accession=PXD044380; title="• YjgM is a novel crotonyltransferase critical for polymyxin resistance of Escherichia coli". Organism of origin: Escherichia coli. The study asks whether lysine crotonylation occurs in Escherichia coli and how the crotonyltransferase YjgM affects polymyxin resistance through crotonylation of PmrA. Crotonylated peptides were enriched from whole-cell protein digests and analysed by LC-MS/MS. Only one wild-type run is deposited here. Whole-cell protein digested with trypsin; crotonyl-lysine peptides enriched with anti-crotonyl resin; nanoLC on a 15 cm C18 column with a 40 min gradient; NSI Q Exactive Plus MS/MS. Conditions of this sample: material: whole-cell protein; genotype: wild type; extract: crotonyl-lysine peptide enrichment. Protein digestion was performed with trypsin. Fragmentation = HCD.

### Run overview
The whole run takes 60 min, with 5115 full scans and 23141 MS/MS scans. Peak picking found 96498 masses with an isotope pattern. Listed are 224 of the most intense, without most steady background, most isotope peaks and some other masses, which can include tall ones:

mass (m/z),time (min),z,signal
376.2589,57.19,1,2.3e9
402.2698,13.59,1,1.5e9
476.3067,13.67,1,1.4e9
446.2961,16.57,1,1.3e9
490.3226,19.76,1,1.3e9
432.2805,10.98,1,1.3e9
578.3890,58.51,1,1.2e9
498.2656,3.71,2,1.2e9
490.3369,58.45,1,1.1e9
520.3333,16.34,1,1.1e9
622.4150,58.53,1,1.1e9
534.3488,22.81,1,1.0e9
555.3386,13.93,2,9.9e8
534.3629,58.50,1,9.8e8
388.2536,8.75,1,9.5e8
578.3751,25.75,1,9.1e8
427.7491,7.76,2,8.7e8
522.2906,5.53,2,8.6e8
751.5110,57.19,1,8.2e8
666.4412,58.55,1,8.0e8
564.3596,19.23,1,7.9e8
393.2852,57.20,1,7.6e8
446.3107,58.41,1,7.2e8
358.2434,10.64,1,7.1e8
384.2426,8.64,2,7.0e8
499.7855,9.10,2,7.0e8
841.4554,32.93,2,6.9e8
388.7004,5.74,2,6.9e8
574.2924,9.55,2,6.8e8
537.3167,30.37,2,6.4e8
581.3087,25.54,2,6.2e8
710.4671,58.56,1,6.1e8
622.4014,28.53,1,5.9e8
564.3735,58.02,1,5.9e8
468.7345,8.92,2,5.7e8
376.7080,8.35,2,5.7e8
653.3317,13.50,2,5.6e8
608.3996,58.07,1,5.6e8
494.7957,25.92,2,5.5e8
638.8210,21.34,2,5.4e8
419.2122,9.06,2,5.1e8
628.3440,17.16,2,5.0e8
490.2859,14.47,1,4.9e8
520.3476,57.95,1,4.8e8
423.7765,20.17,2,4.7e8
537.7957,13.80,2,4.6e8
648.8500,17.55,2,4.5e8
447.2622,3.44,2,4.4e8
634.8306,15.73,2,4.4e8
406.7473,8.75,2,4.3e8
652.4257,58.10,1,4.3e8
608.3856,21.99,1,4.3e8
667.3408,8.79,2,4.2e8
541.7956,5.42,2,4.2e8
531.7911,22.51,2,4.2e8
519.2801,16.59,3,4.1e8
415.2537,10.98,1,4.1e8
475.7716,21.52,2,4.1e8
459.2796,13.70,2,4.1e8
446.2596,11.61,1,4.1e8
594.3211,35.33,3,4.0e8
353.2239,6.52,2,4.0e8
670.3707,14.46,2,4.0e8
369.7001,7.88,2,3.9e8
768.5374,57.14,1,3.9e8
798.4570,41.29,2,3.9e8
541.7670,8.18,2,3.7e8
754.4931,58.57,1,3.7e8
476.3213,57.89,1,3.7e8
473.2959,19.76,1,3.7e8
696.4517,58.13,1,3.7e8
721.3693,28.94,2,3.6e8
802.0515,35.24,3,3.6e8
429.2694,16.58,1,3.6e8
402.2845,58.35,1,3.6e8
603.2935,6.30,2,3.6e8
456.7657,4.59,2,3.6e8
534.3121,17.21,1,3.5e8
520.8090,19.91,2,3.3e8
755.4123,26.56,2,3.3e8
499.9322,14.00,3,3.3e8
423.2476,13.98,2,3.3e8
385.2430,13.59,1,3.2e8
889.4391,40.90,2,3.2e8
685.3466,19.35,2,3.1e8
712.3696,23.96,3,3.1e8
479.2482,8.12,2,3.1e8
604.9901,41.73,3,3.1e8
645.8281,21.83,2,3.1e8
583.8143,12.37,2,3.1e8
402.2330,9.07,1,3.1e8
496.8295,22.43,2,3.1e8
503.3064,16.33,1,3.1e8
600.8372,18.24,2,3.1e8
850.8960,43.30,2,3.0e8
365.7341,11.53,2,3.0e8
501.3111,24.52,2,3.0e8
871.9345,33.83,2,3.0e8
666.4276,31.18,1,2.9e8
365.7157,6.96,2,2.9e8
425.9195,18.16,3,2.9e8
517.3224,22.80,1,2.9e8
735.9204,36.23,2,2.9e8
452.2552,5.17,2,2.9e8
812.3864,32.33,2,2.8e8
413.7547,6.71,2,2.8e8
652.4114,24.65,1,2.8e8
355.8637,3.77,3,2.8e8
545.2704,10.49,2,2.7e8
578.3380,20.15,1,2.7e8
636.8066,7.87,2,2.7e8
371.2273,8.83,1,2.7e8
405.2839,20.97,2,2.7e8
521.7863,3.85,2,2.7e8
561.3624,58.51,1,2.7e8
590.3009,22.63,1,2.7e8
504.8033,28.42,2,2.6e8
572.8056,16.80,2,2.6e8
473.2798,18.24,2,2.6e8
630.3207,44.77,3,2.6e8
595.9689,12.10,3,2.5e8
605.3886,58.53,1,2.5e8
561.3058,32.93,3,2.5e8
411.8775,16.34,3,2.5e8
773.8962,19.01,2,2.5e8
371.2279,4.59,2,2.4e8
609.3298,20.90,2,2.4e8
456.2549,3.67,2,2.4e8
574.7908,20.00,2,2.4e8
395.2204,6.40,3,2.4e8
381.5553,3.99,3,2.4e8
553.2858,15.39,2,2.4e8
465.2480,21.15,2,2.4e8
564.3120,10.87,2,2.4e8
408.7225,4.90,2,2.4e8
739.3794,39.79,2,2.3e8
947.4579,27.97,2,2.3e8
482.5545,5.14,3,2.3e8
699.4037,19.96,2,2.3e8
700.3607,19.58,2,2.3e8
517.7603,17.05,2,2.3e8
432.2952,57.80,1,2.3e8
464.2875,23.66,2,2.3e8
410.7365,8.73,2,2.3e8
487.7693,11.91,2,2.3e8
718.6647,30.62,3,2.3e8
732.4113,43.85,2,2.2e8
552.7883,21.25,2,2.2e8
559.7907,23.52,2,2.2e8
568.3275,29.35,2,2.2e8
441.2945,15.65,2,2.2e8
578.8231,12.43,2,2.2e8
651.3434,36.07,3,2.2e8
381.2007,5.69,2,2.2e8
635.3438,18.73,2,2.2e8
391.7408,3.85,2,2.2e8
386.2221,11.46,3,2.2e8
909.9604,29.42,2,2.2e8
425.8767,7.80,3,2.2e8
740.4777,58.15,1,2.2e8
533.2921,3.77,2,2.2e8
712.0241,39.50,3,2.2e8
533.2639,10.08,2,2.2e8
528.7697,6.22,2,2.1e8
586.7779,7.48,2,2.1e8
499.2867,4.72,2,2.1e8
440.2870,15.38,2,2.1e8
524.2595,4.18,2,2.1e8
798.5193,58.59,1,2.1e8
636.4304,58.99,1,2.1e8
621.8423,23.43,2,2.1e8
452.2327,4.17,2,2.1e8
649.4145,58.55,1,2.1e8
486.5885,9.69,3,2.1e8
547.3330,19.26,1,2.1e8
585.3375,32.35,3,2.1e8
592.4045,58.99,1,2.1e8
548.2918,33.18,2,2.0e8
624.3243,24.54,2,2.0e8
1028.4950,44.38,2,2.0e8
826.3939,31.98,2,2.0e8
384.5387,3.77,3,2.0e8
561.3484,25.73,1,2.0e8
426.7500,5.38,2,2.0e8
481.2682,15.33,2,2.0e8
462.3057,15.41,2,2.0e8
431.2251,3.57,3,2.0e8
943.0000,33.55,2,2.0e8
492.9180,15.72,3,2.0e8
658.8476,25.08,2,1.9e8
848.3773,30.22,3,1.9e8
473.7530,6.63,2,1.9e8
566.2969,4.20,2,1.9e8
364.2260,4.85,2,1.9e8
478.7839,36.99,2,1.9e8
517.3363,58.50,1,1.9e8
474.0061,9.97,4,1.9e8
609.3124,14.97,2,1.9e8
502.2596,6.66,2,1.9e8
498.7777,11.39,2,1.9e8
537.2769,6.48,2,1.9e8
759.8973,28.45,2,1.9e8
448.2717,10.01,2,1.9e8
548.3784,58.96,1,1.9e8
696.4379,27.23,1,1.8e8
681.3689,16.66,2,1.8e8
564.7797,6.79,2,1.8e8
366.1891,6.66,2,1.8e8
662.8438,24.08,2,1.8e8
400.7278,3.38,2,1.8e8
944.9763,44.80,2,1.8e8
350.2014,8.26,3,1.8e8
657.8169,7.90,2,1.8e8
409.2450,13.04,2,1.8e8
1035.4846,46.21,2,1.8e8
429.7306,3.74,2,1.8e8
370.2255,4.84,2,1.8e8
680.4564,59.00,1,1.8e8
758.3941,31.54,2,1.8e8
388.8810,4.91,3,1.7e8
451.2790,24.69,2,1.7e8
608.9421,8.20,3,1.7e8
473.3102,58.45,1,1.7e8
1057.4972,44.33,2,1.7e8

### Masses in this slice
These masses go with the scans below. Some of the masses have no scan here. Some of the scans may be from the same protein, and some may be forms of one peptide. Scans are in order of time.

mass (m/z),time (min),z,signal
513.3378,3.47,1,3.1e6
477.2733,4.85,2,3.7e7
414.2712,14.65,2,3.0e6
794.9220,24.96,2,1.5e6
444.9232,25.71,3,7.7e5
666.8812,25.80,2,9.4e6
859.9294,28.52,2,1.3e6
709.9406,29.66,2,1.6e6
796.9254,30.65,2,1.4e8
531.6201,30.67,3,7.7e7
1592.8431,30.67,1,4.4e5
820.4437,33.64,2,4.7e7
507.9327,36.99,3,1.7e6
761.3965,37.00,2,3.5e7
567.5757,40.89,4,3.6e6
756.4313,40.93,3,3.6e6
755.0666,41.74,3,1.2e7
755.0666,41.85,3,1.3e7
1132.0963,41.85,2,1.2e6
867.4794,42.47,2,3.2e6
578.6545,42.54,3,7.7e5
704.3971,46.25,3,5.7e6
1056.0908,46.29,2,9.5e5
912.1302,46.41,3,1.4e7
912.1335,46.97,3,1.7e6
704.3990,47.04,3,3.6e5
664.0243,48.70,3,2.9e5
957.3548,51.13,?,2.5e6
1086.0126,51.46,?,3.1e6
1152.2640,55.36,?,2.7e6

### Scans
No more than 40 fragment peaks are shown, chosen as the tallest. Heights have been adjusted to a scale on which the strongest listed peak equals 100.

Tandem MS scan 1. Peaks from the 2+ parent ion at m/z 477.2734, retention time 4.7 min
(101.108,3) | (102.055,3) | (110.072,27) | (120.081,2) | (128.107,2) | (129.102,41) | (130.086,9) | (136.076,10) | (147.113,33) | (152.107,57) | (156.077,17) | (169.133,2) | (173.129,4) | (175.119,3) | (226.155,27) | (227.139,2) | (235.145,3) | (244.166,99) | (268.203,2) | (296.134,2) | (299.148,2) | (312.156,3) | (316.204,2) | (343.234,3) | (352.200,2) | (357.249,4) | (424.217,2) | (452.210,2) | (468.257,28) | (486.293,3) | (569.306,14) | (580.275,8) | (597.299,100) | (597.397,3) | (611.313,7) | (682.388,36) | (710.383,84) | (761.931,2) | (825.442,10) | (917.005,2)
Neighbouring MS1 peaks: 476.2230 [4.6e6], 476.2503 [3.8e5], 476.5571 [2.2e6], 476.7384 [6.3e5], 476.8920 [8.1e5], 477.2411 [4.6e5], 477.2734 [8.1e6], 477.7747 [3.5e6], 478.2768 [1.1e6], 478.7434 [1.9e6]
Assignments: imm K = 101.108 | imm E = 102.055 | y1-H2O = 129.102 | y1-NH3 = 130.086 | y1 = 147.113 | y2-H2O = 226.155 | y2-NH3 = 227.139 | y2 = 244.166 | int. K[Crotonyl]D = 312.156 | y3 = 357.249 | b3 = 468.257 | y4 = 486.293 | a4 = 569.306 | b4-NH3 = 580.275 | b4 = 597.299 | a5 = 682.388 | b5 = 710.383
Top hit: RK[Crotonyl]DELPK, probability 0.99

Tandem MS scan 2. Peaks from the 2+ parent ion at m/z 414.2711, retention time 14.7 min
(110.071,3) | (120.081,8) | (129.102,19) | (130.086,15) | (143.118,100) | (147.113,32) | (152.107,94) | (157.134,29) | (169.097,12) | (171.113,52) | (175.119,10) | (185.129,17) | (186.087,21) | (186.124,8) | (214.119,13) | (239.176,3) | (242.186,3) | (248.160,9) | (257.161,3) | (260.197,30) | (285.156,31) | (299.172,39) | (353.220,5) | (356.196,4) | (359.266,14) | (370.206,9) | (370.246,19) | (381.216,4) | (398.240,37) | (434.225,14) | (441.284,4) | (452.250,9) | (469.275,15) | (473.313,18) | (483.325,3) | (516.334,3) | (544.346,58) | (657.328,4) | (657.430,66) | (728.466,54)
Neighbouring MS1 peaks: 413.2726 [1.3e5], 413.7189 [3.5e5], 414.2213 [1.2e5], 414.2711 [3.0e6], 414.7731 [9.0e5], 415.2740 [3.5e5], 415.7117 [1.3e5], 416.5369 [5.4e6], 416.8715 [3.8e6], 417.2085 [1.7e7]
Assignments: y1-H2O = 129.102 | y1-NH3 = 130.086 | a2 = 143.118 | y1 = 147.113 | int. AI-CO = 157.134 | b2 = 171.113 | int. AI = 185.129 | int. AN = 186.087 | int. NV-CO = 186.124 | int. NV = 214.119 | y2-H2O = 242.186 | y2 = 260.197 | int. ANV = 285.156 | int. IAN = 299.172 | y3 = 359.266 | int. AIAN = 370.206 | int. IANV = 398.240 | a5 = 441.284 | b5-NH3 = 452.250 | b5 = 469.275 | y4 = 473.313 | y5 = 544.346 | y6 = 657.430 | y7 = 728.466
Top hit: VAIANVLK, probability 0.99

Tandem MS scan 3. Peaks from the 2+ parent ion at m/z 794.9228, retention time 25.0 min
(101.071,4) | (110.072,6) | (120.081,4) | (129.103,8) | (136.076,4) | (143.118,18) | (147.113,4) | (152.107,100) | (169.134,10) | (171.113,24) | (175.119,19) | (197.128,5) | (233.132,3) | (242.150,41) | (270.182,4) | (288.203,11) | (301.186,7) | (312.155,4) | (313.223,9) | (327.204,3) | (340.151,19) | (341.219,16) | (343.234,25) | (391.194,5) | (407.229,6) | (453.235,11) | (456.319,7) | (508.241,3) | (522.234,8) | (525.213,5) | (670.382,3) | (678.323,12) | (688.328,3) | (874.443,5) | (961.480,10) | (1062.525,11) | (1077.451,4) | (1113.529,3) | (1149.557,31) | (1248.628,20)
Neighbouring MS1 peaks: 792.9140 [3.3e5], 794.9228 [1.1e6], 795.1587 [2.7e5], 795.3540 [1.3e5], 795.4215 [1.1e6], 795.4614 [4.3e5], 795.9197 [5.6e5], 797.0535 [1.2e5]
Assignments: a2 = 143.118 | b2 = 171.113 | y1 = 175.119 | b3 = 242.150 | int. AVV = 270.182 | a4 = 313.223 | b4 = 341.219 | y3 = 391.194 | y4 = 522.234 | y6 = 678.323 | y7 = 874.443 | y8 = 961.480 | y9 = 1062.525 | y10 = 1149.557 | y11 = 1248.628
Top hit: GIAVVSTSK[Crotonyl]GVMTDR, probability 0.90

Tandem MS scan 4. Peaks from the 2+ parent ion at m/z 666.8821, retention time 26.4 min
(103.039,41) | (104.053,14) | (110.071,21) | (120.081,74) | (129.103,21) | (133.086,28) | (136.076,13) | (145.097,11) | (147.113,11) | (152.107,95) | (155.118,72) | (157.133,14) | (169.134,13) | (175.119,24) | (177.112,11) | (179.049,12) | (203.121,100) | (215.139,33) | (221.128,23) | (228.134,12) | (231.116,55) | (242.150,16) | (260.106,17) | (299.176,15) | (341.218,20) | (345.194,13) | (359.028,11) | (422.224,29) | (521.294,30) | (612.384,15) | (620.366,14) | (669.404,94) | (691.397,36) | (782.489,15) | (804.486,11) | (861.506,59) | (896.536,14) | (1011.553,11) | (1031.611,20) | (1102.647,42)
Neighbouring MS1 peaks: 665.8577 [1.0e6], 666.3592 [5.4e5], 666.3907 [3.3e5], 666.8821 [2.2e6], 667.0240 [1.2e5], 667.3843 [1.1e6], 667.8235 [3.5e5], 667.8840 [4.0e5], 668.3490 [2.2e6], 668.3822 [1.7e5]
Assignments: imm M = 104.053 | y1-H2O = 129.103 | y1 = 147.113 | a2 = 203.121 | int. GLG = 228.134 | b2 = 231.116 | int. AGL = 242.150 | int. MAG = 260.106 | int. GLGI = 341.218 | y4 = 422.224 | y5 = 521.294 | y6 = 620.366 | y7 = 691.397 | y8 = 804.486 | y9 = 861.506 | y11 = 1031.611 | y12 = 1102.647
Top hit: VMAGLGIAVVSTSK, probability 0.99

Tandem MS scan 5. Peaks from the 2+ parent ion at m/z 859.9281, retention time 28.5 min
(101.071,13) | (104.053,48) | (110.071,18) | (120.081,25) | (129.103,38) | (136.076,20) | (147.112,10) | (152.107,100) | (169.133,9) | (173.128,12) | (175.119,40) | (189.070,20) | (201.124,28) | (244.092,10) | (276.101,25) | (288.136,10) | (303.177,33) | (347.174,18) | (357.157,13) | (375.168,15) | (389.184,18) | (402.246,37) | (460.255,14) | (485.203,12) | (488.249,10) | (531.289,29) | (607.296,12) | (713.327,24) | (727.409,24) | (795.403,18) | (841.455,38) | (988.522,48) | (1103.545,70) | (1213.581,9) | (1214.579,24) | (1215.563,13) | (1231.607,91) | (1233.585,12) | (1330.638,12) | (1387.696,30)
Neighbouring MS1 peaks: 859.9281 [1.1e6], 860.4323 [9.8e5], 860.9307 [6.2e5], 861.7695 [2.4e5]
Assignments: imm Q = 101.071 | imm M = 104.053 | imm F = 120.081 | a2 = 173.128 | y1 = 175.119 | int. MG = 189.070 | b2 = 201.124 | int. QD = 244.092 | int. SMG = 276.101 | int. MGV = 288.136 | y2 = 303.177 | int. SMGV = 375.168 | b4 = 389.184 | y3 = 402.246 | b5 = 488.249 | y4 = 531.289 | y9-H2O(2+) = 607.296 | b7-H2O = 713.327 | y5 = 727.409 | y6 = 841.455 | y7 = 988.522 | y8 = 1103.545 | y9-NH3 = 1214.579 | y9 = 1231.607 | y11 = 1387.696
Top hit: LSMGVQDFNK[Crotonyl]EVQR, probability 0.99

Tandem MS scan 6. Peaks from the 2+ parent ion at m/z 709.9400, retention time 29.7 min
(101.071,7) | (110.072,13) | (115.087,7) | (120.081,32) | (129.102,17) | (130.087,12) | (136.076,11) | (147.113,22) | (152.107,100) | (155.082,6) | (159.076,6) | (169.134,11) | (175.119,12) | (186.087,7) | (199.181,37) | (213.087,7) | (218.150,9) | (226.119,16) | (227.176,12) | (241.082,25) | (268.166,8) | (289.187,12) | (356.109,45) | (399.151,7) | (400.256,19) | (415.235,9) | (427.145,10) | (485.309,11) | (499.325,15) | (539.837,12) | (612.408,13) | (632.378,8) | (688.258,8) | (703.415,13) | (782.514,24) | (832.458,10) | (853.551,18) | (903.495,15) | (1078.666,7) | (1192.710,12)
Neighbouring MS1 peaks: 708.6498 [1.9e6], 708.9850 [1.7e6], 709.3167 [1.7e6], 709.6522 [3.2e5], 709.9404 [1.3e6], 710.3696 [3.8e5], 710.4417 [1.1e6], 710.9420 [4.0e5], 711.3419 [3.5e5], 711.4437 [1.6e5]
Assignments: imm Q = 101.071 | y1-H2O = 129.102 | y1-NH3 = 130.087 | y1 = 147.113 | a2 = 199.181 | b2 = 227.176 | y3 = 400.256 | y4 = 499.325 | y10(2+) = 539.837 | y5 = 612.408 | y7 = 782.514 | y8 = 853.551 | y10 = 1078.666 | y12 = 1192.710
Top hit: LLGGPQAGIIVGK[Crotonyl]K, probability 0.99

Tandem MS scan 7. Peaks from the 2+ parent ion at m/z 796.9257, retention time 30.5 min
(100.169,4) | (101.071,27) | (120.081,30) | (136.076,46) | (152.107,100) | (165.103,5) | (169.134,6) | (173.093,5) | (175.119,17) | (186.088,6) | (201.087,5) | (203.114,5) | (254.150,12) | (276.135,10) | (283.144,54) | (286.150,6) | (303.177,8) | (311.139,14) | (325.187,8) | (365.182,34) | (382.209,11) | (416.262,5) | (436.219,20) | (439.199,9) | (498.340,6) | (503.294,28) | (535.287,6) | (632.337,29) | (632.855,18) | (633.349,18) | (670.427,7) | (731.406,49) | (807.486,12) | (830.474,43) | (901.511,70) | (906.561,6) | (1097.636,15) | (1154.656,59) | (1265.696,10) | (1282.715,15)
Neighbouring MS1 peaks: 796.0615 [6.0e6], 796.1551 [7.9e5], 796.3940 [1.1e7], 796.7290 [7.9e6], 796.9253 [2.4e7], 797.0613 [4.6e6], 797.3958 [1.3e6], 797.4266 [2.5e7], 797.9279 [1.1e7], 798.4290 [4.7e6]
Assignments: imm Q = 101.071 | imm F = 120.081 | imm Y = 136.076 | y1 = 175.119 | int. QG = 186.088 | int. GK[Crotonyl] = 254.150 | int. FQ = 276.135 | a2 = 283.144 | y2-NH3 = 286.150 | y2 = 303.177 | b2 = 311.139 | int. GK[Crotonyl]A = 325.187 | int. QGK[Crotonyl] = 382.209 | y3 = 416.262 | b3 = 439.199 | y4 = 503.294 | y5 = 632.337 | y11-H2O(2+) = 632.855 | y11-NH3(2+) = 633.349 | y6 = 731.406 | y7 = 830.474 | y8 = 901.511 | y9 = 1097.636 | y10 = 1154.656 | y11-NH3 = 1265.696 | y11 = 1282.715
Top hit: YFQGK[Crotonyl]AVVESIQR, probability 0.99

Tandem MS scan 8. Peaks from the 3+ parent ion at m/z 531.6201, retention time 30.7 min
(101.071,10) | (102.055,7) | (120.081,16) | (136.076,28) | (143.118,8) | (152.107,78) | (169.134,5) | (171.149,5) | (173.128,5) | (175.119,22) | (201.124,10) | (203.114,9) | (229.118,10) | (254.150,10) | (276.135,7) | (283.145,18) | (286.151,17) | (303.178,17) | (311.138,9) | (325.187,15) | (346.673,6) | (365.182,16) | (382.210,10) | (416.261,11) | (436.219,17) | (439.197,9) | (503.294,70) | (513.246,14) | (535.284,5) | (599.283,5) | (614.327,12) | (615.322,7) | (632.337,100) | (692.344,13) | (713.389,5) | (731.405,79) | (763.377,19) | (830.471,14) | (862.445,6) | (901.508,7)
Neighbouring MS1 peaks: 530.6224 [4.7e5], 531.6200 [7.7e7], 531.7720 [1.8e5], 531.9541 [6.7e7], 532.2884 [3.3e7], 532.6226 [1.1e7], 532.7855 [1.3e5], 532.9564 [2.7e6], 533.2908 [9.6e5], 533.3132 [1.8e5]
The same neutral mass as scan 7, in a different charge state and at about the same time. The peaks in common include that scan's y1, y2, y3, y4, y5, y6, y7 and y8.
Assignments: imm Q = 101.071 | imm E = 102.055 | imm F = 120.081 | imm Y = 136.076 | int. SI-CO = 173.128 | y1 = 175.119 | int. SI = 201.124 | int. VE = 229.118 | int. GK[Crotonyl] = 254.150 | int. FQ = 276.135 | a2 = 283.145 | y2-NH3 = 286.151 | y2 = 303.178 | b2 = 311.138 | int. GK[Crotonyl]A = 325.187 | b5(2+) = 346.673 | int. QGK[Crotonyl] = 382.210 | y3 = 416.261 | b3 = 439.197 | y4 = 503.294 | y5-H2O = 614.327 | y5 = 632.337 | b5 = 692.344 | y6-H2O = 713.389 | y6 = 731.405 | b6 = 763.377 | y7 = 830.471 | b7 = 862.445 | y8 = 901.508
Top hit: YFQGK[Crotonyl]AVVESIQR, probability 0.99

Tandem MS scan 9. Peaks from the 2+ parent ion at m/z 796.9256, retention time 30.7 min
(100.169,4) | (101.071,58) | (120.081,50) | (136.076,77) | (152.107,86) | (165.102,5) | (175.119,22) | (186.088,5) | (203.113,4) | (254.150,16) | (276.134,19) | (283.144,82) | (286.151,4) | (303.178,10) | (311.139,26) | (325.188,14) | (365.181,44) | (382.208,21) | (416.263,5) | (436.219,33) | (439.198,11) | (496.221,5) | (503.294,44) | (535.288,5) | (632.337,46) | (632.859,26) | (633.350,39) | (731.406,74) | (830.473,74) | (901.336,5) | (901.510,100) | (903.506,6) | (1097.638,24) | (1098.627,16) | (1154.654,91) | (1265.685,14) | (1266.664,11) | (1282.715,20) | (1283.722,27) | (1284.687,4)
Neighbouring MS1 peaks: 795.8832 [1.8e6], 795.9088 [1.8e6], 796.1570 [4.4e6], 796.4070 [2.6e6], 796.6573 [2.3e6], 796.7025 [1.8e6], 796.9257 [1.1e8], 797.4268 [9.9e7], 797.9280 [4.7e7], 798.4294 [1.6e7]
The same precursor as scan 7 and at about the same time. Recurring here: scan 7's y4, y5, y6, y7, y8, y9, y10 and y11.
Assignments: imm Q = 101.071 | imm F = 120.081 | imm Y = 136.076 | y1 = 175.119 | int. QG = 186.088 | int. GK[Crotonyl] = 254.150 | int. FQ = 276.134 | a2 = 283.144 | y2-NH3 = 286.151 | y2 = 303.178 | b2 = 311.139 | int. GK[Crotonyl]A = 325.188 | int. QGK[Crotonyl] = 382.208 | y3 = 416.263 | b3 = 439.198 | b4 = 496.221 | y4 = 503.294 | y5 = 632.337 | y11-H2O(2+) = 632.859 | y11-NH3(2+) = 633.350 | y6 = 731.406 | y7 = 830.473 | y8 = 901.510 | y9 = 1097.638 | y10 = 1154.654 | y11-NH3 = 1265.685 | y11 = 1282.715 | y11+i = 1283.722
Top hit: YFQGK[Crotonyl]AVVESIQR, probability 0.99

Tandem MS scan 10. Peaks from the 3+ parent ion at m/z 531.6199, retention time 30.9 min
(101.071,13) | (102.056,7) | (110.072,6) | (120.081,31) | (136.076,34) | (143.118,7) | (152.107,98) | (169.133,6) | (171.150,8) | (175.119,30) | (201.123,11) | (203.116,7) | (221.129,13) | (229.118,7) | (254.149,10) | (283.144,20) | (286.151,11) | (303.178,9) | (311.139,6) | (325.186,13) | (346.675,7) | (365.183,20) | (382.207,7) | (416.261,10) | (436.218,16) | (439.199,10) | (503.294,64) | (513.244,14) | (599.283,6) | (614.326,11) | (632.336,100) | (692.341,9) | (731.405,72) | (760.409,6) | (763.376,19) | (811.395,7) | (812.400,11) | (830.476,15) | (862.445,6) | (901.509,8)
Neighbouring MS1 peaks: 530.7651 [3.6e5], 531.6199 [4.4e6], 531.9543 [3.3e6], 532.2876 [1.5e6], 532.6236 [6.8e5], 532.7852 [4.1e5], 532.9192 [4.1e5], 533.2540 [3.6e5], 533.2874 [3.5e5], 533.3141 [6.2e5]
The same precursor as scan 8 and at about the same time. The peaks in common include scan 8's y1, y2, y3, y4, y5, y6, y7 and y8.
Assignments: imm Q = 101.071 | imm E = 102.056 | imm F = 120.081 | imm Y = 136.076 | y1 = 175.119 | int. SI = 201.123 | int. VE = 229.118 | int. GK[Crotonyl] = 254.149 | a2 = 283.144 | y2-NH3 = 286.151 | y2 = 303.178 | b2 = 311.139 | int. GK[Crotonyl]A = 325.186 | b5(2+) = 346.675 | int. QGK[Crotonyl] = 382.207 | y3 = 416.261 | b3 = 439.199 | y4 = 503.294 | y5-H2O = 614.326 | y5 = 632.336 | b5 = 692.341 | y6 = 731.405 | b6 = 763.376 | y7 = 830.476 | b7 = 862.445 | y8 = 901.509
Top hit: YFQGK[Crotonyl]AVVESIQR, probability 0.99

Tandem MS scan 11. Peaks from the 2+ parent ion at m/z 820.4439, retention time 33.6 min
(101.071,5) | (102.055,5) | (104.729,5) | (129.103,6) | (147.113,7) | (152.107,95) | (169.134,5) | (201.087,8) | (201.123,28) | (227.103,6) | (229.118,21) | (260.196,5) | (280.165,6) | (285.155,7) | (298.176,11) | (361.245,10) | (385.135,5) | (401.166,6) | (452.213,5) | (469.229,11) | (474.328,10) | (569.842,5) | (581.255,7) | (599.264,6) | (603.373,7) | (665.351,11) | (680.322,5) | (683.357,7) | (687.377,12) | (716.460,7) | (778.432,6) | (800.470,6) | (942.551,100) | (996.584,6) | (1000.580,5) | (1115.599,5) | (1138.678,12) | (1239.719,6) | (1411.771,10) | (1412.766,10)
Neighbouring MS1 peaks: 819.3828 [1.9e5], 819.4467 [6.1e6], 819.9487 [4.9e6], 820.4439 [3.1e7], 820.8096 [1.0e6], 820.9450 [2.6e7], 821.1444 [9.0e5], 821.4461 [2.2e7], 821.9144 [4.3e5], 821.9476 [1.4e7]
Assignments: imm E = 102.055 | y1-H2O = 129.103 | y1 = 147.113 | a2 = 201.123 | int. PE = 227.103 | b2 = 229.118 | y2 = 260.196 | int. TK[Crotonyl]-H2O = 280.165 | int. TK[Crotonyl] = 298.176 | y3 = 361.245 | b4 = 401.166 | int. PELE = 469.229 | y4 = 474.328 | y9(2+) = 569.842 | y5 = 603.373 | b6-H2O = 680.322 | int. PELELT = 683.357 | y6 = 716.460 | y8 = 942.551 | y9 = 1138.678 | y10 = 1239.719 | y12 = 1411.771 | y12+i = 1412.766
Top hit: VEGDTK[Crotonyl]PELELTLK, probability 0.99

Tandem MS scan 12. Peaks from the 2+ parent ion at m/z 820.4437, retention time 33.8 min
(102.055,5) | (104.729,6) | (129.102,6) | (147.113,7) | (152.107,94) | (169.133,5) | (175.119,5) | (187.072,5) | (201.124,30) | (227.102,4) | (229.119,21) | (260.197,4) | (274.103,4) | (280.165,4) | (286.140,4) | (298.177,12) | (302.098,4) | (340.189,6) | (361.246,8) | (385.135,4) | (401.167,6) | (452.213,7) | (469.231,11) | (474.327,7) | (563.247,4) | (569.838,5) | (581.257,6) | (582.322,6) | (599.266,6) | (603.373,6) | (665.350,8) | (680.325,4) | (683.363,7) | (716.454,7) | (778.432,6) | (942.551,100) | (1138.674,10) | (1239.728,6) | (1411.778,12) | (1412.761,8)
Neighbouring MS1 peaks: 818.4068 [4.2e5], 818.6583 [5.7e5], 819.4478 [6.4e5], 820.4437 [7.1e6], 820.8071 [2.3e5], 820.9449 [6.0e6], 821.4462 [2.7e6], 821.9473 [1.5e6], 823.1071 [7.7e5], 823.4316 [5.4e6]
Same precursor as scan 11 and at about the same time. Recurring here: scan 11's y4, y5, y6, y8, y9, y9(2+), y10 and y12.
Assignments: imm E = 102.055 | y1-H2O = 129.102 | y1 = 147.113 | int. EG = 187.072 | a2 = 201.124 | int. PE = 227.102 | b2 = 229.119 | y2 = 260.197 | int. GDT = 274.103 | int. TK[Crotonyl]-H2O = 280.165 | b3 = 286.140 | int. TK[Crotonyl] = 298.177 | int. EGD = 302.098 | int. PEL = 340.189 | y3 = 361.246 | b4 = 401.167 | int. PELE = 469.231 | y4 = 474.327 | y9(2+) = 569.838 | y5 = 603.373 | b6-H2O = 680.325 | int. PELELT = 683.363 | y6 = 716.454 | y8 = 942.551 | y9 = 1138.674 | y10 = 1239.728 | y12 = 1411.778
Top hit: VEGDTK[Crotonyl]PELELTLK, probability 0.99

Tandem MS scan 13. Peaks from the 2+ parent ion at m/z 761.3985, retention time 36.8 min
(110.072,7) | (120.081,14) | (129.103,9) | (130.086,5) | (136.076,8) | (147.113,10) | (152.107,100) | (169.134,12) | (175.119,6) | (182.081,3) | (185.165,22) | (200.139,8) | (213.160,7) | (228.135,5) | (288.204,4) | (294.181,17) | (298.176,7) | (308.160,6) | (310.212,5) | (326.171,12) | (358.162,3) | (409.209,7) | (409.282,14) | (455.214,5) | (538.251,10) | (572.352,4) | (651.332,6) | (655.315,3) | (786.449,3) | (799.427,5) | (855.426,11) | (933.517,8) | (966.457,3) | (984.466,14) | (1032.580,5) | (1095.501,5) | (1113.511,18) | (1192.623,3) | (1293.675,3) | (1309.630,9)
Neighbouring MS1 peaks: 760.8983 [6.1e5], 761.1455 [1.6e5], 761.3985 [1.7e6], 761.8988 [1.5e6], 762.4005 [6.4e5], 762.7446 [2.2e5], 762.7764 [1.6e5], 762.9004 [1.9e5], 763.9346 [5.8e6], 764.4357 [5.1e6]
Assignments: imm F = 120.081 | y1-H2O = 129.103 | y1-NH3 = 130.086 | y1 = 147.113 | a2 = 185.165 | b2 = 213.160 | y2 = 294.181 | int. K[Crotonyl]E-CO = 298.176 | int. K[Crotonyl]E-H2O = 308.160 | int. LK[Crotonyl] = 310.212 | int. K[Crotonyl]E = 326.171 | int. IED = 358.162 | y3 = 409.209 | b3 = 409.282 | int. K[Crotonyl]EE = 455.214 | y4 = 538.251 | y5 = 651.332 | y10(2+) = 655.315 | y7 = 855.426 | y8-H2O = 966.457 | y8 = 984.466 | y9-H2O = 1095.501 | y9 = 1113.511 | y10 = 1309.630
Top hit: VLK[Crotonyl]EEGFIEDFK, probability 0.90

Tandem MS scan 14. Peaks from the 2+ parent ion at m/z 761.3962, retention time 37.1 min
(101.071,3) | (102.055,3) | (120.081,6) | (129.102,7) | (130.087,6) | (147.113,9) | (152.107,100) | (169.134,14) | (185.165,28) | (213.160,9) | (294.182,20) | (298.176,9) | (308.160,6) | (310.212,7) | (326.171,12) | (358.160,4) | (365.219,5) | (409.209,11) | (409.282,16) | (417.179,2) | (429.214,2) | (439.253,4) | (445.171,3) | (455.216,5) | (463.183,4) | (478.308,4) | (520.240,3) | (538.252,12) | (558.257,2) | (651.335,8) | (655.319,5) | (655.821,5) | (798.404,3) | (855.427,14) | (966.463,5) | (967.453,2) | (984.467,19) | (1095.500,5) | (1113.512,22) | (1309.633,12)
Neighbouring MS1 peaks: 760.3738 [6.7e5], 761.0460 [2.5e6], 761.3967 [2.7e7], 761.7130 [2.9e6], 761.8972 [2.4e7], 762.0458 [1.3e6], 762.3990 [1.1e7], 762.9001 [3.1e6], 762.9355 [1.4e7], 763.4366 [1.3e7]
Same precursor as scan 13 and at about the same time. The peaks in common include that scan's y3, y4, y5, y7, y8, y9, y10 and y10(2+).
Assignments: imm E = 102.055 | imm F = 120.081 | y1-H2O = 129.102 | y1-NH3 = 130.087 | y1 = 147.113 | a2 = 185.165 | b2 = 213.160 | y2 = 294.182 | int. K[Crotonyl]E-CO = 298.176 | int. K[Crotonyl]E-H2O = 308.160 | int. LK[Crotonyl] = 310.212 | int. K[Crotonyl]E = 326.171 | int. IED = 358.160 | y3 = 409.209 | b3 = 409.282 | int. LK[Crotonyl]E = 439.253 | int. K[Crotonyl]EE = 455.216 | int. EEGF = 463.183 | y4-H2O = 520.240 | y4 = 538.252 | y5 = 651.335 | y10(2+) = 655.319 | y10(2+)+i = 655.821 | y6 = 798.404 | y7 = 855.427 | y8-H2O = 966.463 | y8 = 984.467 | y9-H2O = 1095.500 | y9 = 1113.512 | y10 = 1309.633
Top hit: VLK[Crotonyl]EEGFIEDFK, probability 0.90

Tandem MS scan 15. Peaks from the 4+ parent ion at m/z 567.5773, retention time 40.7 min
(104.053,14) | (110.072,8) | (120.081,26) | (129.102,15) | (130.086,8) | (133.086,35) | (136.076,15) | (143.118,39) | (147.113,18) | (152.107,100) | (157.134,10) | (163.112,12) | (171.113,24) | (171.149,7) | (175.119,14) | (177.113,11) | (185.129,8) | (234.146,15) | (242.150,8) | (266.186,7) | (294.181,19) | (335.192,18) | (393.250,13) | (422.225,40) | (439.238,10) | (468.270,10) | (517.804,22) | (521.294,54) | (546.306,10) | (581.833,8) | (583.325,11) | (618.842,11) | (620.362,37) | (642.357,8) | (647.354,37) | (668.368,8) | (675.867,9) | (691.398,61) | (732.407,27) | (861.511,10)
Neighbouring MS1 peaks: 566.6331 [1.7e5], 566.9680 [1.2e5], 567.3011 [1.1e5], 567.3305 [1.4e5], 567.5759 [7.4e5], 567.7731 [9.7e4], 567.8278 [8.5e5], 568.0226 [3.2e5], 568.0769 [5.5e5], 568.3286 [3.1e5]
Against scan 4, the neutral mass is about 934.53 Da heavier. Shared peaks include that scan's y1, y4, y5, y6, y7 and y9.
Assignments: imm M = 104.053 | y1-H2O = 129.102 | y1-NH3 = 130.086 | int. GL-CO = 143.118 | y1 = 147.113 | int. IA-CO = 157.134 | int. GL = 171.113 | int. IA = 185.129 | y2 = 234.146 | int. AGL = 242.150 | int. PK[Crotonyl]-CO = 266.186 | int. PK[Crotonyl] = 294.181 | y3 = 335.192 | int. PK[Crotonyl]V = 393.250 | y4 = 422.225 | b7(2+) = 468.270 | b8(2+) = 517.804 | y5 = 521.294 | b9(2+) = 583.325 | b10(2+) = 618.842 | y6 = 620.362 | b5 = 642.357 | b11(2+) = 647.354 | y7 = 691.398 | b13(2+) = 732.407 | y9 = 861.511
Top hit: RKDELPK[Crotonyl]VMAGLGIAVVSTSK, probability 0.99

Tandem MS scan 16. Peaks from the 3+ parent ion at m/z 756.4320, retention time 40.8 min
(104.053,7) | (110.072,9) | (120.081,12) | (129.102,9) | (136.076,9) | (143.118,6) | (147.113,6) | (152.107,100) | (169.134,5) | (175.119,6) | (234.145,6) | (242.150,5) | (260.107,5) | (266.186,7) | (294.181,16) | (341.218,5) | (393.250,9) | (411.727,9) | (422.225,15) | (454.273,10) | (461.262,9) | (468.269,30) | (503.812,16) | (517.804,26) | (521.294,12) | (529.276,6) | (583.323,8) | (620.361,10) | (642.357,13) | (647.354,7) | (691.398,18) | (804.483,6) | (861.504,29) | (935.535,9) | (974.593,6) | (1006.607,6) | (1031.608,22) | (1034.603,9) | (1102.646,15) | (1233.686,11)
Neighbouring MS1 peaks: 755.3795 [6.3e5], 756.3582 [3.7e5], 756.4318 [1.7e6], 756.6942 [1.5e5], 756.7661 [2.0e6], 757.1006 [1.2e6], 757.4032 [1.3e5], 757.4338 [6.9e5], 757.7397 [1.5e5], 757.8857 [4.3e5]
The same neutral mass as scan 15, in a different charge state and at about the same time. Recurring here: that scan's b11(2+), y1, y2, y4, y5, y6, y7 and y9.
Assignments: imm M = 104.053 | y1-H2O = 129.102 | y1 = 147.113 | y2 = 234.145 | int. AGL = 242.150 | int. MAG = 260.107 | int. PK[Crotonyl]-CO = 266.186 | int. PK[Crotonyl] = 294.181 | int. GLGI = 341.218 | int. PK[Crotonyl]V = 393.250 | y4 = 422.225 | b7(2+) = 468.269 | b8(2+) = 517.804 | y5 = 521.294 | b4 = 529.276 | b9(2+) = 583.323 | y6 = 620.361 | b5 = 642.357 | b11(2+) = 647.354 | y7 = 691.398 | y8 = 804.483 | y9 = 861.504 | b7 = 935.535 | y10 = 974.593 | a8 = 1006.607 | y11 = 1031.608 | b8 = 1034.603 | y12 = 1102.646 | y13 = 1233.686
Top hit: RKDELPK[Crotonyl]VMAGLGIAVVSTSK, probability 0.99

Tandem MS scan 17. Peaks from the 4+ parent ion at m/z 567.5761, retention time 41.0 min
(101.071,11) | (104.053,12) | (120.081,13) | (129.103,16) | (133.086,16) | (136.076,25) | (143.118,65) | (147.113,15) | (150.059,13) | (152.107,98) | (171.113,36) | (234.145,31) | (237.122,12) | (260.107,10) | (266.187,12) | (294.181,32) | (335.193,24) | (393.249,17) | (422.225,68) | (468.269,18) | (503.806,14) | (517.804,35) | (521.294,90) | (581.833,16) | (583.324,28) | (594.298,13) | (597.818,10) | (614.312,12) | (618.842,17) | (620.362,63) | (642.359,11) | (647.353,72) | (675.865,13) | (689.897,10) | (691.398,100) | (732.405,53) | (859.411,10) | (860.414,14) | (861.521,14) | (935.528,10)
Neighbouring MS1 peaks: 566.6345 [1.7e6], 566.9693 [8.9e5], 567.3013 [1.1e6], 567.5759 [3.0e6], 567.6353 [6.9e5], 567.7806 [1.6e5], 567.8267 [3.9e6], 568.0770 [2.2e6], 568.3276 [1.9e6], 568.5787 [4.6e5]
The same neutral mass as scan 16, in a different charge state and at about the same time. Shared peaks include that scan's b9(2+), b11(2+), y1, y2, y4, y5, y6 and y7.
Assignments: imm M = 104.053 | y1-H2O = 129.103 | int. GL-CO = 143.118 | y1 = 147.113 | int. GL = 171.113 | y2 = 234.145 | int. MAG = 260.107 | int. PK[Crotonyl]-CO = 266.187 | int. PK[Crotonyl] = 294.181 | y3 = 335.193 | int. PK[Crotonyl]V = 393.249 | y4 = 422.225 | b7(2+) = 468.269 | b8(2+) = 517.804 | y5 = 521.294 | b9(2+) = 583.324 | b10(2+) = 618.842 | y6 = 620.362 | b5 = 642.359 | b11(2+) = 647.353 | y7 = 691.398 | b13(2+) = 732.405 | b7 = 935.528
Top hit: RKDELPK[Crotonyl]VMAGLGIAVVSTSK, probability 0.98

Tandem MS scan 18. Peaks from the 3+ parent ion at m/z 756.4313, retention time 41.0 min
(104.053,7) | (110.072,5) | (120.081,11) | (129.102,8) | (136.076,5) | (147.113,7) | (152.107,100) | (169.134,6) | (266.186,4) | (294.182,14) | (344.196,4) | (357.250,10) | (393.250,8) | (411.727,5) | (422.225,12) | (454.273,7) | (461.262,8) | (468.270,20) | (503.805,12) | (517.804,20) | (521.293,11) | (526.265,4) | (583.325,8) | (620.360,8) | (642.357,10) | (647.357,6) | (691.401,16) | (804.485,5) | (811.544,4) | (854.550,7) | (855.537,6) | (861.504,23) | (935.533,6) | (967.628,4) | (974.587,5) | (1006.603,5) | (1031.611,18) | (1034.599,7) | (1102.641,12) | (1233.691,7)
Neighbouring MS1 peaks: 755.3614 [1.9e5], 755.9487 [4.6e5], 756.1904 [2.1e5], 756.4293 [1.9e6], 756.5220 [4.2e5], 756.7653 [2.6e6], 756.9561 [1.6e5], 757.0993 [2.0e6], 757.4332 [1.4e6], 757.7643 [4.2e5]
The same precursor as scan 16 and at about the same time. Recurring here: that scan's y6, y7, y8, y9, y10, y11, y12 and y13.
Assignments: imm M = 104.053 | y1-H2O = 129.102 | y1 = 147.113 | int. PK[Crotonyl]-CO = 266.186 | int. PK[Crotonyl] = 294.182 | int. PK[Crotonyl]V = 393.250 | y4 = 422.225 | b7(2+) = 468.270 | b8(2+) = 517.804 | y5 = 521.293 | b9(2+) = 583.325 | y6 = 620.360 | b5 = 642.357 | b11(2+) = 647.357 | y7 = 691.401 | y8 = 804.485 | y9 = 861.504 | b7 = 935.533 | y10 = 974.587 | a8 = 1006.603 | y11 = 1031.611 | b8 = 1034.599 | y12 = 1102.641 | y13 = 1233.691
Top hit: RKDELPK[Crotonyl]VMAGLGIAVVSTSK, probability 0.98

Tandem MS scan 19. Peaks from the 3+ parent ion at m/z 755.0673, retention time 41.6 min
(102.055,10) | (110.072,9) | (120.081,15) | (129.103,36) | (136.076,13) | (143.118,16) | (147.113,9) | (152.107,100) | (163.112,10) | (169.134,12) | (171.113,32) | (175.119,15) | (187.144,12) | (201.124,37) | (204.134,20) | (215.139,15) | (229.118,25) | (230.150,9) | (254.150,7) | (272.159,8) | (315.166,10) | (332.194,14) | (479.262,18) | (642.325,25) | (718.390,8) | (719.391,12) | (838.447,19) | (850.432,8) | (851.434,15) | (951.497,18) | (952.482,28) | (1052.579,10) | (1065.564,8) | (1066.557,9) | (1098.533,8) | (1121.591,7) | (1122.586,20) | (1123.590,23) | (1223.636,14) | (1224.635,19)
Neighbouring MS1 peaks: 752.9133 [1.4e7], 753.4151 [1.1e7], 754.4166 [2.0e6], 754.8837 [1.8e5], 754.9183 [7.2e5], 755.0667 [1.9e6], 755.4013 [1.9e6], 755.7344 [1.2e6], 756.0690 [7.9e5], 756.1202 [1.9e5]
Assignments: imm E = 102.055 | imm F = 120.081 | y1-H2O = 129.103 | imm Y = 136.076 | y1 = 147.113 | a2 = 201.124 | y2 = 204.134 | b2 = 229.118 | y3-NH3 = 315.166 | y3 = 332.194 | y4 = 479.262 | y5 = 642.325 | y6 = 838.447 | y8 = 1052.579 | b10 = 1098.533
Top hit: VEGDTKPELELTLK[Crotonyl]YFQGK, probability 0.99

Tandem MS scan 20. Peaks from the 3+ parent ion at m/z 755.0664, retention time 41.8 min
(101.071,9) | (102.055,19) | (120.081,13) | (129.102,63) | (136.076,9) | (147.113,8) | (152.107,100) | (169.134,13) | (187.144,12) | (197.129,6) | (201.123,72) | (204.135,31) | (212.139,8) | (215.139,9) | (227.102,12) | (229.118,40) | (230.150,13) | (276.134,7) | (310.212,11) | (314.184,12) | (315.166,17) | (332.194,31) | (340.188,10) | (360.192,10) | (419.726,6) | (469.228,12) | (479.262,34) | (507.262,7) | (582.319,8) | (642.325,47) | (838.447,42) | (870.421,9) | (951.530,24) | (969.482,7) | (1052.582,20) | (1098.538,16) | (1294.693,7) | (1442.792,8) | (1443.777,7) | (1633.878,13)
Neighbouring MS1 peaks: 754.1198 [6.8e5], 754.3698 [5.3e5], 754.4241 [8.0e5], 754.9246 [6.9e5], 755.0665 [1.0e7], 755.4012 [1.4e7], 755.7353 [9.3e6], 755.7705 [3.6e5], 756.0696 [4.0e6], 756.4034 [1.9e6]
The same precursor as scan 19 and at about the same time. The peaks in common include that scan's b10, y1, y2, y3, y4, y5, y6 and y8.
Assignments: imm Q = 101.071 | imm E = 102.055 | imm F = 120.081 | y1-H2O = 129.102 | imm Y = 136.076 | y1 = 147.113 | int. LT-CO = 187.144 | int. LT-H2O = 197.129 | a2 = 201.123 | y2 = 204.135 | int. TK-H2O = 212.139 | int. LT = 215.139 | int. PE = 227.102 | b2 = 229.118 | int. TK = 230.150 | int. FQ = 276.134 | int. LK[Crotonyl] = 310.212 | y3-H2O = 314.184 | y3-NH3 = 315.166 | y3 = 332.194 | int. PEL = 340.188 | int. K[Crotonyl]Y = 360.192 | y6(2+) = 419.726 | int. PELE = 469.228 | y4 = 479.262 | int. K[Crotonyl]YF = 507.262 | y5 = 642.325 | y6 = 838.447 | y7 = 951.530 | b9 = 969.482 | y8 = 1052.582 | b10 = 1098.538 | y13 = 1633.878
Top hit: VEGDTKPELELTLK[Crotonyl]YFQGK, probability 0.99

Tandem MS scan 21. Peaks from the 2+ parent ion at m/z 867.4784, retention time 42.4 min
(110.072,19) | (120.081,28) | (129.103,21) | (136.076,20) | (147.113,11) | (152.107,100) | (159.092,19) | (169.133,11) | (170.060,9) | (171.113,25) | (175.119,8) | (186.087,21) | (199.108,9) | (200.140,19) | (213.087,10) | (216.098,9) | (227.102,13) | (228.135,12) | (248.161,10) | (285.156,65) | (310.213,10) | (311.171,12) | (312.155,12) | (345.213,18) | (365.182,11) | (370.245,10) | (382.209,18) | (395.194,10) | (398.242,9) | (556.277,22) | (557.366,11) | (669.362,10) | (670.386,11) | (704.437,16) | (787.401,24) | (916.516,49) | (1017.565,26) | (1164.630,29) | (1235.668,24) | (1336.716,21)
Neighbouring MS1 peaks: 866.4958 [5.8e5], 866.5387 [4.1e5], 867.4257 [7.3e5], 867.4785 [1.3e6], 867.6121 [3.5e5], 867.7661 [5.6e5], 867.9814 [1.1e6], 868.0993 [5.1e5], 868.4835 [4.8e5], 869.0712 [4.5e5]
Assignments: imm F = 120.081 | y1-H2O = 129.103 | y1 = 147.113 | b2 = 171.113 | int. AN = 186.087 | int. TP = 199.108 | int. NL-CO = 200.140 | int. PD = 213.087 | int. NL = 228.135 | y2 = 248.161 | b3 = 285.156 | int. K[Crotonyl]I = 310.213 | a4 = 370.245 | b4 = 398.242 | int. PDFK[Crotonyl] = 556.277 | y4 = 557.366 | int. PDFK[Crotonyl]I = 669.362 | y5 = 704.437 | y7 = 916.516 | y8 = 1017.565 | y9 = 1164.630 | y10 = 1235.668 | y11 = 1336.716
Top hit: VANLTAFTPDFK[Crotonyl]ITK, probability 0.99

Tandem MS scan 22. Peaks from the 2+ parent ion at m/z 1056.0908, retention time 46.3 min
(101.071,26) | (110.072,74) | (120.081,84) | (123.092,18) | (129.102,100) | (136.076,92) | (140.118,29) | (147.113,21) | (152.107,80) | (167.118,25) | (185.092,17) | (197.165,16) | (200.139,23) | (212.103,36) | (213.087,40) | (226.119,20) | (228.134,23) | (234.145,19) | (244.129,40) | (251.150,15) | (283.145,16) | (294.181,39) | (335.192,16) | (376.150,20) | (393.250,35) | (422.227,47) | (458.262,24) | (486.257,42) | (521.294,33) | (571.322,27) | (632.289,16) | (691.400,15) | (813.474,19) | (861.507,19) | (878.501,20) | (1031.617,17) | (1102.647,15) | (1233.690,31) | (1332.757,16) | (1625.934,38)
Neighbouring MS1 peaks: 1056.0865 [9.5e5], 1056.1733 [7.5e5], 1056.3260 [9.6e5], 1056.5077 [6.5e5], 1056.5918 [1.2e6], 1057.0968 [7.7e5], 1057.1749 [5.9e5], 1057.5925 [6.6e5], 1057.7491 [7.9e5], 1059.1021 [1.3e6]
Compared with scan 18, the neutral mass is about 156.11 Da lighter. Shared peaks include that scan's y1, y4, y5, y7, y9, y11, y12 and y13. Moved by the same mass: that scan's b5 to 486.257 (b4 here), b8 to 878.501 (b7 here).
Assignments: y1-H2O = 129.102 | y1 = 147.113 | b2-H2O = 226.119 | int. GLG = 228.134 | y2 = 234.145 | b2 = 244.129 | y3 = 335.192 | int. PK[Crotonyl]V = 393.250 | y4 = 422.227 | a4 = 458.262 | b4 = 486.257 | y5 = 521.294 | y7 = 691.400 | y16(2+) = 813.474 | y9 = 861.507 | b7 = 878.501 | y11 = 1031.617 | y12 = 1102.647 | y13 = 1233.690 | y14 = 1332.757 | y16 = 1625.934
Top hit: KDELPK[Crotonyl]VMAGLGIAVVSTSK, probability 0.99

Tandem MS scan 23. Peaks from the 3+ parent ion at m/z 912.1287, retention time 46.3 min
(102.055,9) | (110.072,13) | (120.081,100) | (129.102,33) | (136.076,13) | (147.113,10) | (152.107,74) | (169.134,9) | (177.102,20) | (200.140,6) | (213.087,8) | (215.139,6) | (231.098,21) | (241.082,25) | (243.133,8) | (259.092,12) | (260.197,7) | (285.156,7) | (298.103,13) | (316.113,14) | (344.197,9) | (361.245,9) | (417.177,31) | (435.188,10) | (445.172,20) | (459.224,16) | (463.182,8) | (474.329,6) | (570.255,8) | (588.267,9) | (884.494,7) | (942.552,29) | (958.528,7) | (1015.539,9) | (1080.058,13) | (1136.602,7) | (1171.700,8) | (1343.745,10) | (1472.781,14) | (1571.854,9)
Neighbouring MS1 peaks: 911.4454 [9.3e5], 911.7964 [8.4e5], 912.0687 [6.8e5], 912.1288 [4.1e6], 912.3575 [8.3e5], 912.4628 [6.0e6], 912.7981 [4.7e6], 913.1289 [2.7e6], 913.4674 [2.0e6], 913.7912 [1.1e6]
Compared with scan 11, this peptide measures about 1094.49 Da heavier. The peaks in common include that scan's y1, y2, y3, y4 and y8.
Assignments: a1 = 102.055 | imm F = 120.081 | y1-H2O = 129.102 | y1 = 147.113 | int. LT = 215.139 | a2 = 231.098 | b2-H2O = 241.082 | int. IE = 243.133 | b2 = 259.092 | y2 = 260.197 | b3-H2O = 298.103 | b3 = 316.113 | int. FK[Crotonyl] = 344.197 | y3 = 361.245 | a4 = 435.188 | b4-H2O = 445.172 | int. DFK[Crotonyl] = 459.224 | b4 = 463.182 | y4 = 474.329 | int. EDFK[Crotonyl] = 588.267 | y15(2+) = 884.494 | y8 = 942.552 | y17(2+) = 1015.539 | y18(2+) = 1080.058 | y19(2+) = 1136.602 | y10 = 1171.700 | y12 = 1343.745 | y13 = 1472.781 | y14 = 1571.854
Top hit: EEGFIEDFK[Crotonyl]VEGDTKPELELTLK, probability 0.99

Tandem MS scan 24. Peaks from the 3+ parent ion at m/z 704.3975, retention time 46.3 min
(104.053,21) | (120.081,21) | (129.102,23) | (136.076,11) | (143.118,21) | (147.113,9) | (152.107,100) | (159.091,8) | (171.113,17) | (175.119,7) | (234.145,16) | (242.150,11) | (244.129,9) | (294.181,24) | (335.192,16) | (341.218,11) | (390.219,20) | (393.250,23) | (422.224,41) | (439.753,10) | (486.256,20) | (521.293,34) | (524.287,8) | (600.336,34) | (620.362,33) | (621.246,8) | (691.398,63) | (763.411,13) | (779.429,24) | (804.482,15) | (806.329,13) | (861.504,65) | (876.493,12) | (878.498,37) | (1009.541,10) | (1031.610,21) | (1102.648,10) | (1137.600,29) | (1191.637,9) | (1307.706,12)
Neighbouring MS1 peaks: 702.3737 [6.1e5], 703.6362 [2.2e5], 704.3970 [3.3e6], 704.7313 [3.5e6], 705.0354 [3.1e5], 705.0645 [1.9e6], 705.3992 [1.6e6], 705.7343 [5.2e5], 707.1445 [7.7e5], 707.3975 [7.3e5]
The same neutral mass as scan 22, at another charge and at about the same time. Recurring here: scan 22's y2, y3, y4, y5, y7, y9, y11 and y12.
Assignments: imm M = 104.053 | y1-H2O = 129.102 | int. GL-CO = 143.118 | y1 = 147.113 | int. GL = 171.113 | y2 = 234.145 | int. AGL = 242.150 | b2 = 244.129 | int. PK[Crotonyl] = 294.181 | y3 = 335.192 | int. GLGI = 341.218 | b6(2+) = 390.219 | int. PK[Crotonyl]V = 393.250 | y4 = 422.224 | b7(2+) = 439.753 | b4 = 486.256 | y5 = 521.293 | int. PK[Crotonyl]VM = 524.287 | y6 = 620.362 | y7 = 691.398 | b6 = 779.429 | y8 = 804.482 | y9 = 861.504 | b7 = 878.498 | b8 = 1009.541 | y11 = 1031.610 | y12 = 1102.648 | b10 = 1137.600 | b12 = 1307.706
Top hit: KDELPK[Crotonyl]VMAGLGIAVVSTSK, probability 0.99

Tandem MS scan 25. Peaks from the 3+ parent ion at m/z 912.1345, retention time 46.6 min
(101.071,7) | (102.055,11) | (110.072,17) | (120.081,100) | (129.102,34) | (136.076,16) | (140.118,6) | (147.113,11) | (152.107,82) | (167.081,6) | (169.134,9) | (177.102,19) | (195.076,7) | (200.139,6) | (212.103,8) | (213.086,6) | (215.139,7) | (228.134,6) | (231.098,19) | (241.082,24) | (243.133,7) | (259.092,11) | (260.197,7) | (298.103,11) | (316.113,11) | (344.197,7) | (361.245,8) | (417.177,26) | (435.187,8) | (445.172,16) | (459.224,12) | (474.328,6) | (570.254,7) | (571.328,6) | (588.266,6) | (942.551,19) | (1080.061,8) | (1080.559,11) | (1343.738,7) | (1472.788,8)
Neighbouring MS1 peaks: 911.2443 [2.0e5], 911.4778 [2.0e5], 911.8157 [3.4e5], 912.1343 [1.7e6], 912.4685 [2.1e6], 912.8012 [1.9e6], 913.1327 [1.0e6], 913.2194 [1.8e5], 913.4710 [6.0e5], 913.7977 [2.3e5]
The same precursor as scan 23 and at about the same time. The peaks in common include that scan's y1, y2, y3, y4, y8, y12, y13 and y18(2+).
Assignments: a1 = 102.055 | imm F = 120.081 | y1-H2O = 129.102 | y1 = 147.113 | int. LT = 215.139 | a2 = 231.098 | b2-H2O = 241.082 | int. IE = 243.133 | b2 = 259.092 | y2 = 260.197 | b3-H2O = 298.103 | b3 = 316.113 | int. FK[Crotonyl] = 344.197 | y3 = 361.245 | b4-H2O = 445.172 | int. DFK[Crotonyl] = 459.224 | y4 = 474.328 | int. EDFK[Crotonyl] = 588.266 | y8 = 942.551 | y18(2+) = 1080.061 | y18(2+)+i = 1080.559 | y12 = 1343.738 | y13 = 1472.788
Top hit: EEGFIEDFK[Crotonyl]VEGDTKPELELTLK, probability 0.90

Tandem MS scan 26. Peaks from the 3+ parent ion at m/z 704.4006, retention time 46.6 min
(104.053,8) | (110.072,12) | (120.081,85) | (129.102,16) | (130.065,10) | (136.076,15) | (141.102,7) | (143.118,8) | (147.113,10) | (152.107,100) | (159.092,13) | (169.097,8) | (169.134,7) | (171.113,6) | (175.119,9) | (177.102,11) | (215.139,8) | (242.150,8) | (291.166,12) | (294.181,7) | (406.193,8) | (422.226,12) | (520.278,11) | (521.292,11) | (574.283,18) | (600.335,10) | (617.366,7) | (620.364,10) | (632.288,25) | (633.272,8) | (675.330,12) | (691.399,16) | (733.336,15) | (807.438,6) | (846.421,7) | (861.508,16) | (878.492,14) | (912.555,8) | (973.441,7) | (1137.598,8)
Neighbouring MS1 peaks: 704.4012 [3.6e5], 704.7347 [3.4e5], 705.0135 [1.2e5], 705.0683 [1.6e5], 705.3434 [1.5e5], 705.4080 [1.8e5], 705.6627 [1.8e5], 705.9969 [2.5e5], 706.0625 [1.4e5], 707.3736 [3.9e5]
Assignments: imm M = 104.053 | y1-H2O = 129.102 | y1 = 147.113 | y3-H2O(2+) = 159.092 | y4 = 422.226 | y5 = 521.292 | y6 = 620.364 | y7 = 691.399 | y9 = 861.508 | b7 = 878.492 | b10 = 1137.598
Top hit: KDELPK[Crotonyl]VMAGLGIAVVSTSK, probability 0.50; else K[Crotonyl]DELPKVMAGLGIAVVSTSK, probability 0.40

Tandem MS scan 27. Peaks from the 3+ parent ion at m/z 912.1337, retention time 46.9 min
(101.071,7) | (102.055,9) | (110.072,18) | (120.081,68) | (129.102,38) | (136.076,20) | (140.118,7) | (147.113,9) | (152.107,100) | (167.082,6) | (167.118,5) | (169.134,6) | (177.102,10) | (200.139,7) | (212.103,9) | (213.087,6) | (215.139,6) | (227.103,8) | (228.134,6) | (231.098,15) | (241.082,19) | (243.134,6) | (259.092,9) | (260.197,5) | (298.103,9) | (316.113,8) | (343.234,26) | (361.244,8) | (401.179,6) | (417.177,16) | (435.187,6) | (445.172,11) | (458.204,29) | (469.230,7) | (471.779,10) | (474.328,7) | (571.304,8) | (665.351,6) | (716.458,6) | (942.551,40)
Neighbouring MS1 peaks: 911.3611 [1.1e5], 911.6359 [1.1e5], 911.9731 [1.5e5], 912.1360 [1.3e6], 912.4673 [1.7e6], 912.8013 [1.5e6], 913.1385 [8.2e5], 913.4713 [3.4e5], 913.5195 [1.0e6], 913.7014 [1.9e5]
Same precursor as scan 25 and at about the same time. A modification may sit on another residue here, which would move the fragments between the two sites. Recurring here: scan 25's b2, b3, y1, y2, y3, y4 and y8.
Assignments: a1 = 102.055 | imm F = 120.081 | y1-H2O = 129.102 | y1 = 147.113 | int. LT = 215.139 | int. PE = 227.103 | a2 = 231.098 | b2-H2O = 241.082 | int. IE = 243.134 | b2 = 259.092 | y2 = 260.197 | b3-H2O = 298.103 | b3 = 316.113 | y3-H2O = 343.234 | y3 = 361.244 | b4-H2O = 445.172 | int. PELE = 469.230 | y8(2+) = 471.779 | y4 = 474.328 | y6 = 716.458 | y8 = 942.551
Top hit: EEGFIEDFKVEGDTK[Crotonyl]PELELTLK, probability 0.75; else EEGFIEDFK[Crotonyl]VEGDTKPELELTLK, probability 0.10

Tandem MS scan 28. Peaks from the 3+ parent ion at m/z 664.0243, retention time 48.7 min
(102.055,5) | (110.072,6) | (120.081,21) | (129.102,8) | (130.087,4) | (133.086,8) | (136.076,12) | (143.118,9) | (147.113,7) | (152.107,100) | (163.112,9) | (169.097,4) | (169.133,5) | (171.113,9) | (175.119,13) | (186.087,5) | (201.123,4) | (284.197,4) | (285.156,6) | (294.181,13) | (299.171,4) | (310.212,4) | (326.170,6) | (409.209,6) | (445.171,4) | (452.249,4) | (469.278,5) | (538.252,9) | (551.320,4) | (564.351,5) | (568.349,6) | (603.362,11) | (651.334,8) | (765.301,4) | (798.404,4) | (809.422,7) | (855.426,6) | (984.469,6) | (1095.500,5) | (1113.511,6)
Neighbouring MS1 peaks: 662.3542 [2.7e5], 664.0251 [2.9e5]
Compared with scan 13, the neutral mass is about 468.27 Da heavier. Recurring here: scan 13's y1, y2, y3, y4, y5, y7, y8 and y9.
Assignments: imm E = 102.055 | imm F = 120.081 | y1-H2O = 129.102 | y1-NH3 = 130.087 | a2 = 143.118 | y1 = 147.113 | b2 = 171.113 | int. AN = 186.087 | b3 = 284.197 | int. ANV = 285.156 | y2 = 294.181 | int. IAN = 299.171 | int. LK[Crotonyl] = 310.212 | y5(2+) = 326.170 | y3 = 409.209 | b5-NH3 = 452.249 | b5 = 469.278 | y4 = 538.252 | b6-NH3 = 551.320 | b6 = 568.349 | y5 = 651.334 | y6 = 798.404 | y7 = 855.426 | y8 = 984.469 | y9-H2O = 1095.500 | y9 = 1113.511
Top hit: VAIANVLK[Crotonyl]EEGFIEDFK, probability 0.99

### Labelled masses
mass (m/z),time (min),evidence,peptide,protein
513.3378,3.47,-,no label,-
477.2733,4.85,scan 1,RK[Crotonyl]DELPK,rpsH
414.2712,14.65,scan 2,VAIANVLK,rpsH
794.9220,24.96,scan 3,GIAVVSTSK[Crotonyl]GVMTDR,rpsH
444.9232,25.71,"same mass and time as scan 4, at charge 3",VMAGLGIAVVSTSK,rpsH
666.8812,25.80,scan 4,VMAGLGIAVVSTSK,rpsH
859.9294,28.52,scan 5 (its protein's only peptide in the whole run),LSMGVQDFNK[Crotonyl]EVQR,hemN (rests on one peptide)
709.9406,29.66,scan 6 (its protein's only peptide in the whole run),LLGGPQAGIIVGK[Crotonyl]K,selA (rests on one peptide)
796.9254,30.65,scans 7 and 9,YFQGK[Crotonyl]AVVESIQR,rpsH
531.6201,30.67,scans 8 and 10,YFQGK[Crotonyl]AVVESIQR,rpsH
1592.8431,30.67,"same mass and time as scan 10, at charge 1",YFQGK[Crotonyl]AVVESIQR,rpsH
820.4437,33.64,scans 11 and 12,VEGDTK[Crotonyl]PELELTLK,rpsH
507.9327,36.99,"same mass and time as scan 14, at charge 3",VLK[Crotonyl]EEGFIEDFK,rpsH
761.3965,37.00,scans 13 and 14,VLK[Crotonyl]EEGFIEDFK,rpsH
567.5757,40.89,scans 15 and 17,RKDELPK[Crotonyl]VMAGLGIAVVSTSK,rpsH
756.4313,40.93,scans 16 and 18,RKDELPK[Crotonyl]VMAGLGIAVVSTSK,rpsH
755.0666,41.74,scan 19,VEGDTKPELELTLK[Crotonyl]YFQGK,rpsH
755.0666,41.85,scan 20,VEGDTKPELELTLK[Crotonyl]YFQGK,rpsH
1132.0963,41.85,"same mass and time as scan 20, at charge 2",VEGDTKPELELTLK[Crotonyl]YFQGK,rpsH
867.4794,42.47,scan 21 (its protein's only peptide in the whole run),VANLTAFTPDFK[Crotonyl]ITK,nagA (rests on one peptide)
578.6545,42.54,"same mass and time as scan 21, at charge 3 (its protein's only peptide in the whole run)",VANLTAFTPDFK[Crotonyl]ITK,nagA (rests on one peptide)
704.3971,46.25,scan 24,KDELPK[Crotonyl]VMAGLGIAVVSTSK,rpsH
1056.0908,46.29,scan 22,KDELPK[Crotonyl]VMAGLGIAVVSTSK,rpsH
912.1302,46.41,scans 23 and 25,EEGFIEDFK[Crotonyl]VEGDTKPELELTLK,rpsH
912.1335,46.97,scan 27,EEGFIEDFKVEGDTK[Crotonyl]PELELTLK (site uncertain),rpsH
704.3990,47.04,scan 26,KDELPK[Crotonyl]VMAGLGIAVVSTSK (site uncertain),rpsH
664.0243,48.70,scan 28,VAIANVLK[Crotonyl]EEGFIEDFK,rpsH
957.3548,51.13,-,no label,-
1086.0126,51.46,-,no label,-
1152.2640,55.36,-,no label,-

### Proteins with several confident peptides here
- Scans 1, 2, 3, 4, 7, 8, 9, 10, 11, 12, 13, 14, 15, 16, 17, 18, 19, 20, 22, 23, 24, 25, 26, 27 and 28: 12 peptides of Small ribosomal subunit protein uS8 (rpsH, P0A7W9). These scans cover residues 34-77 and 88-114 of its 130 residues.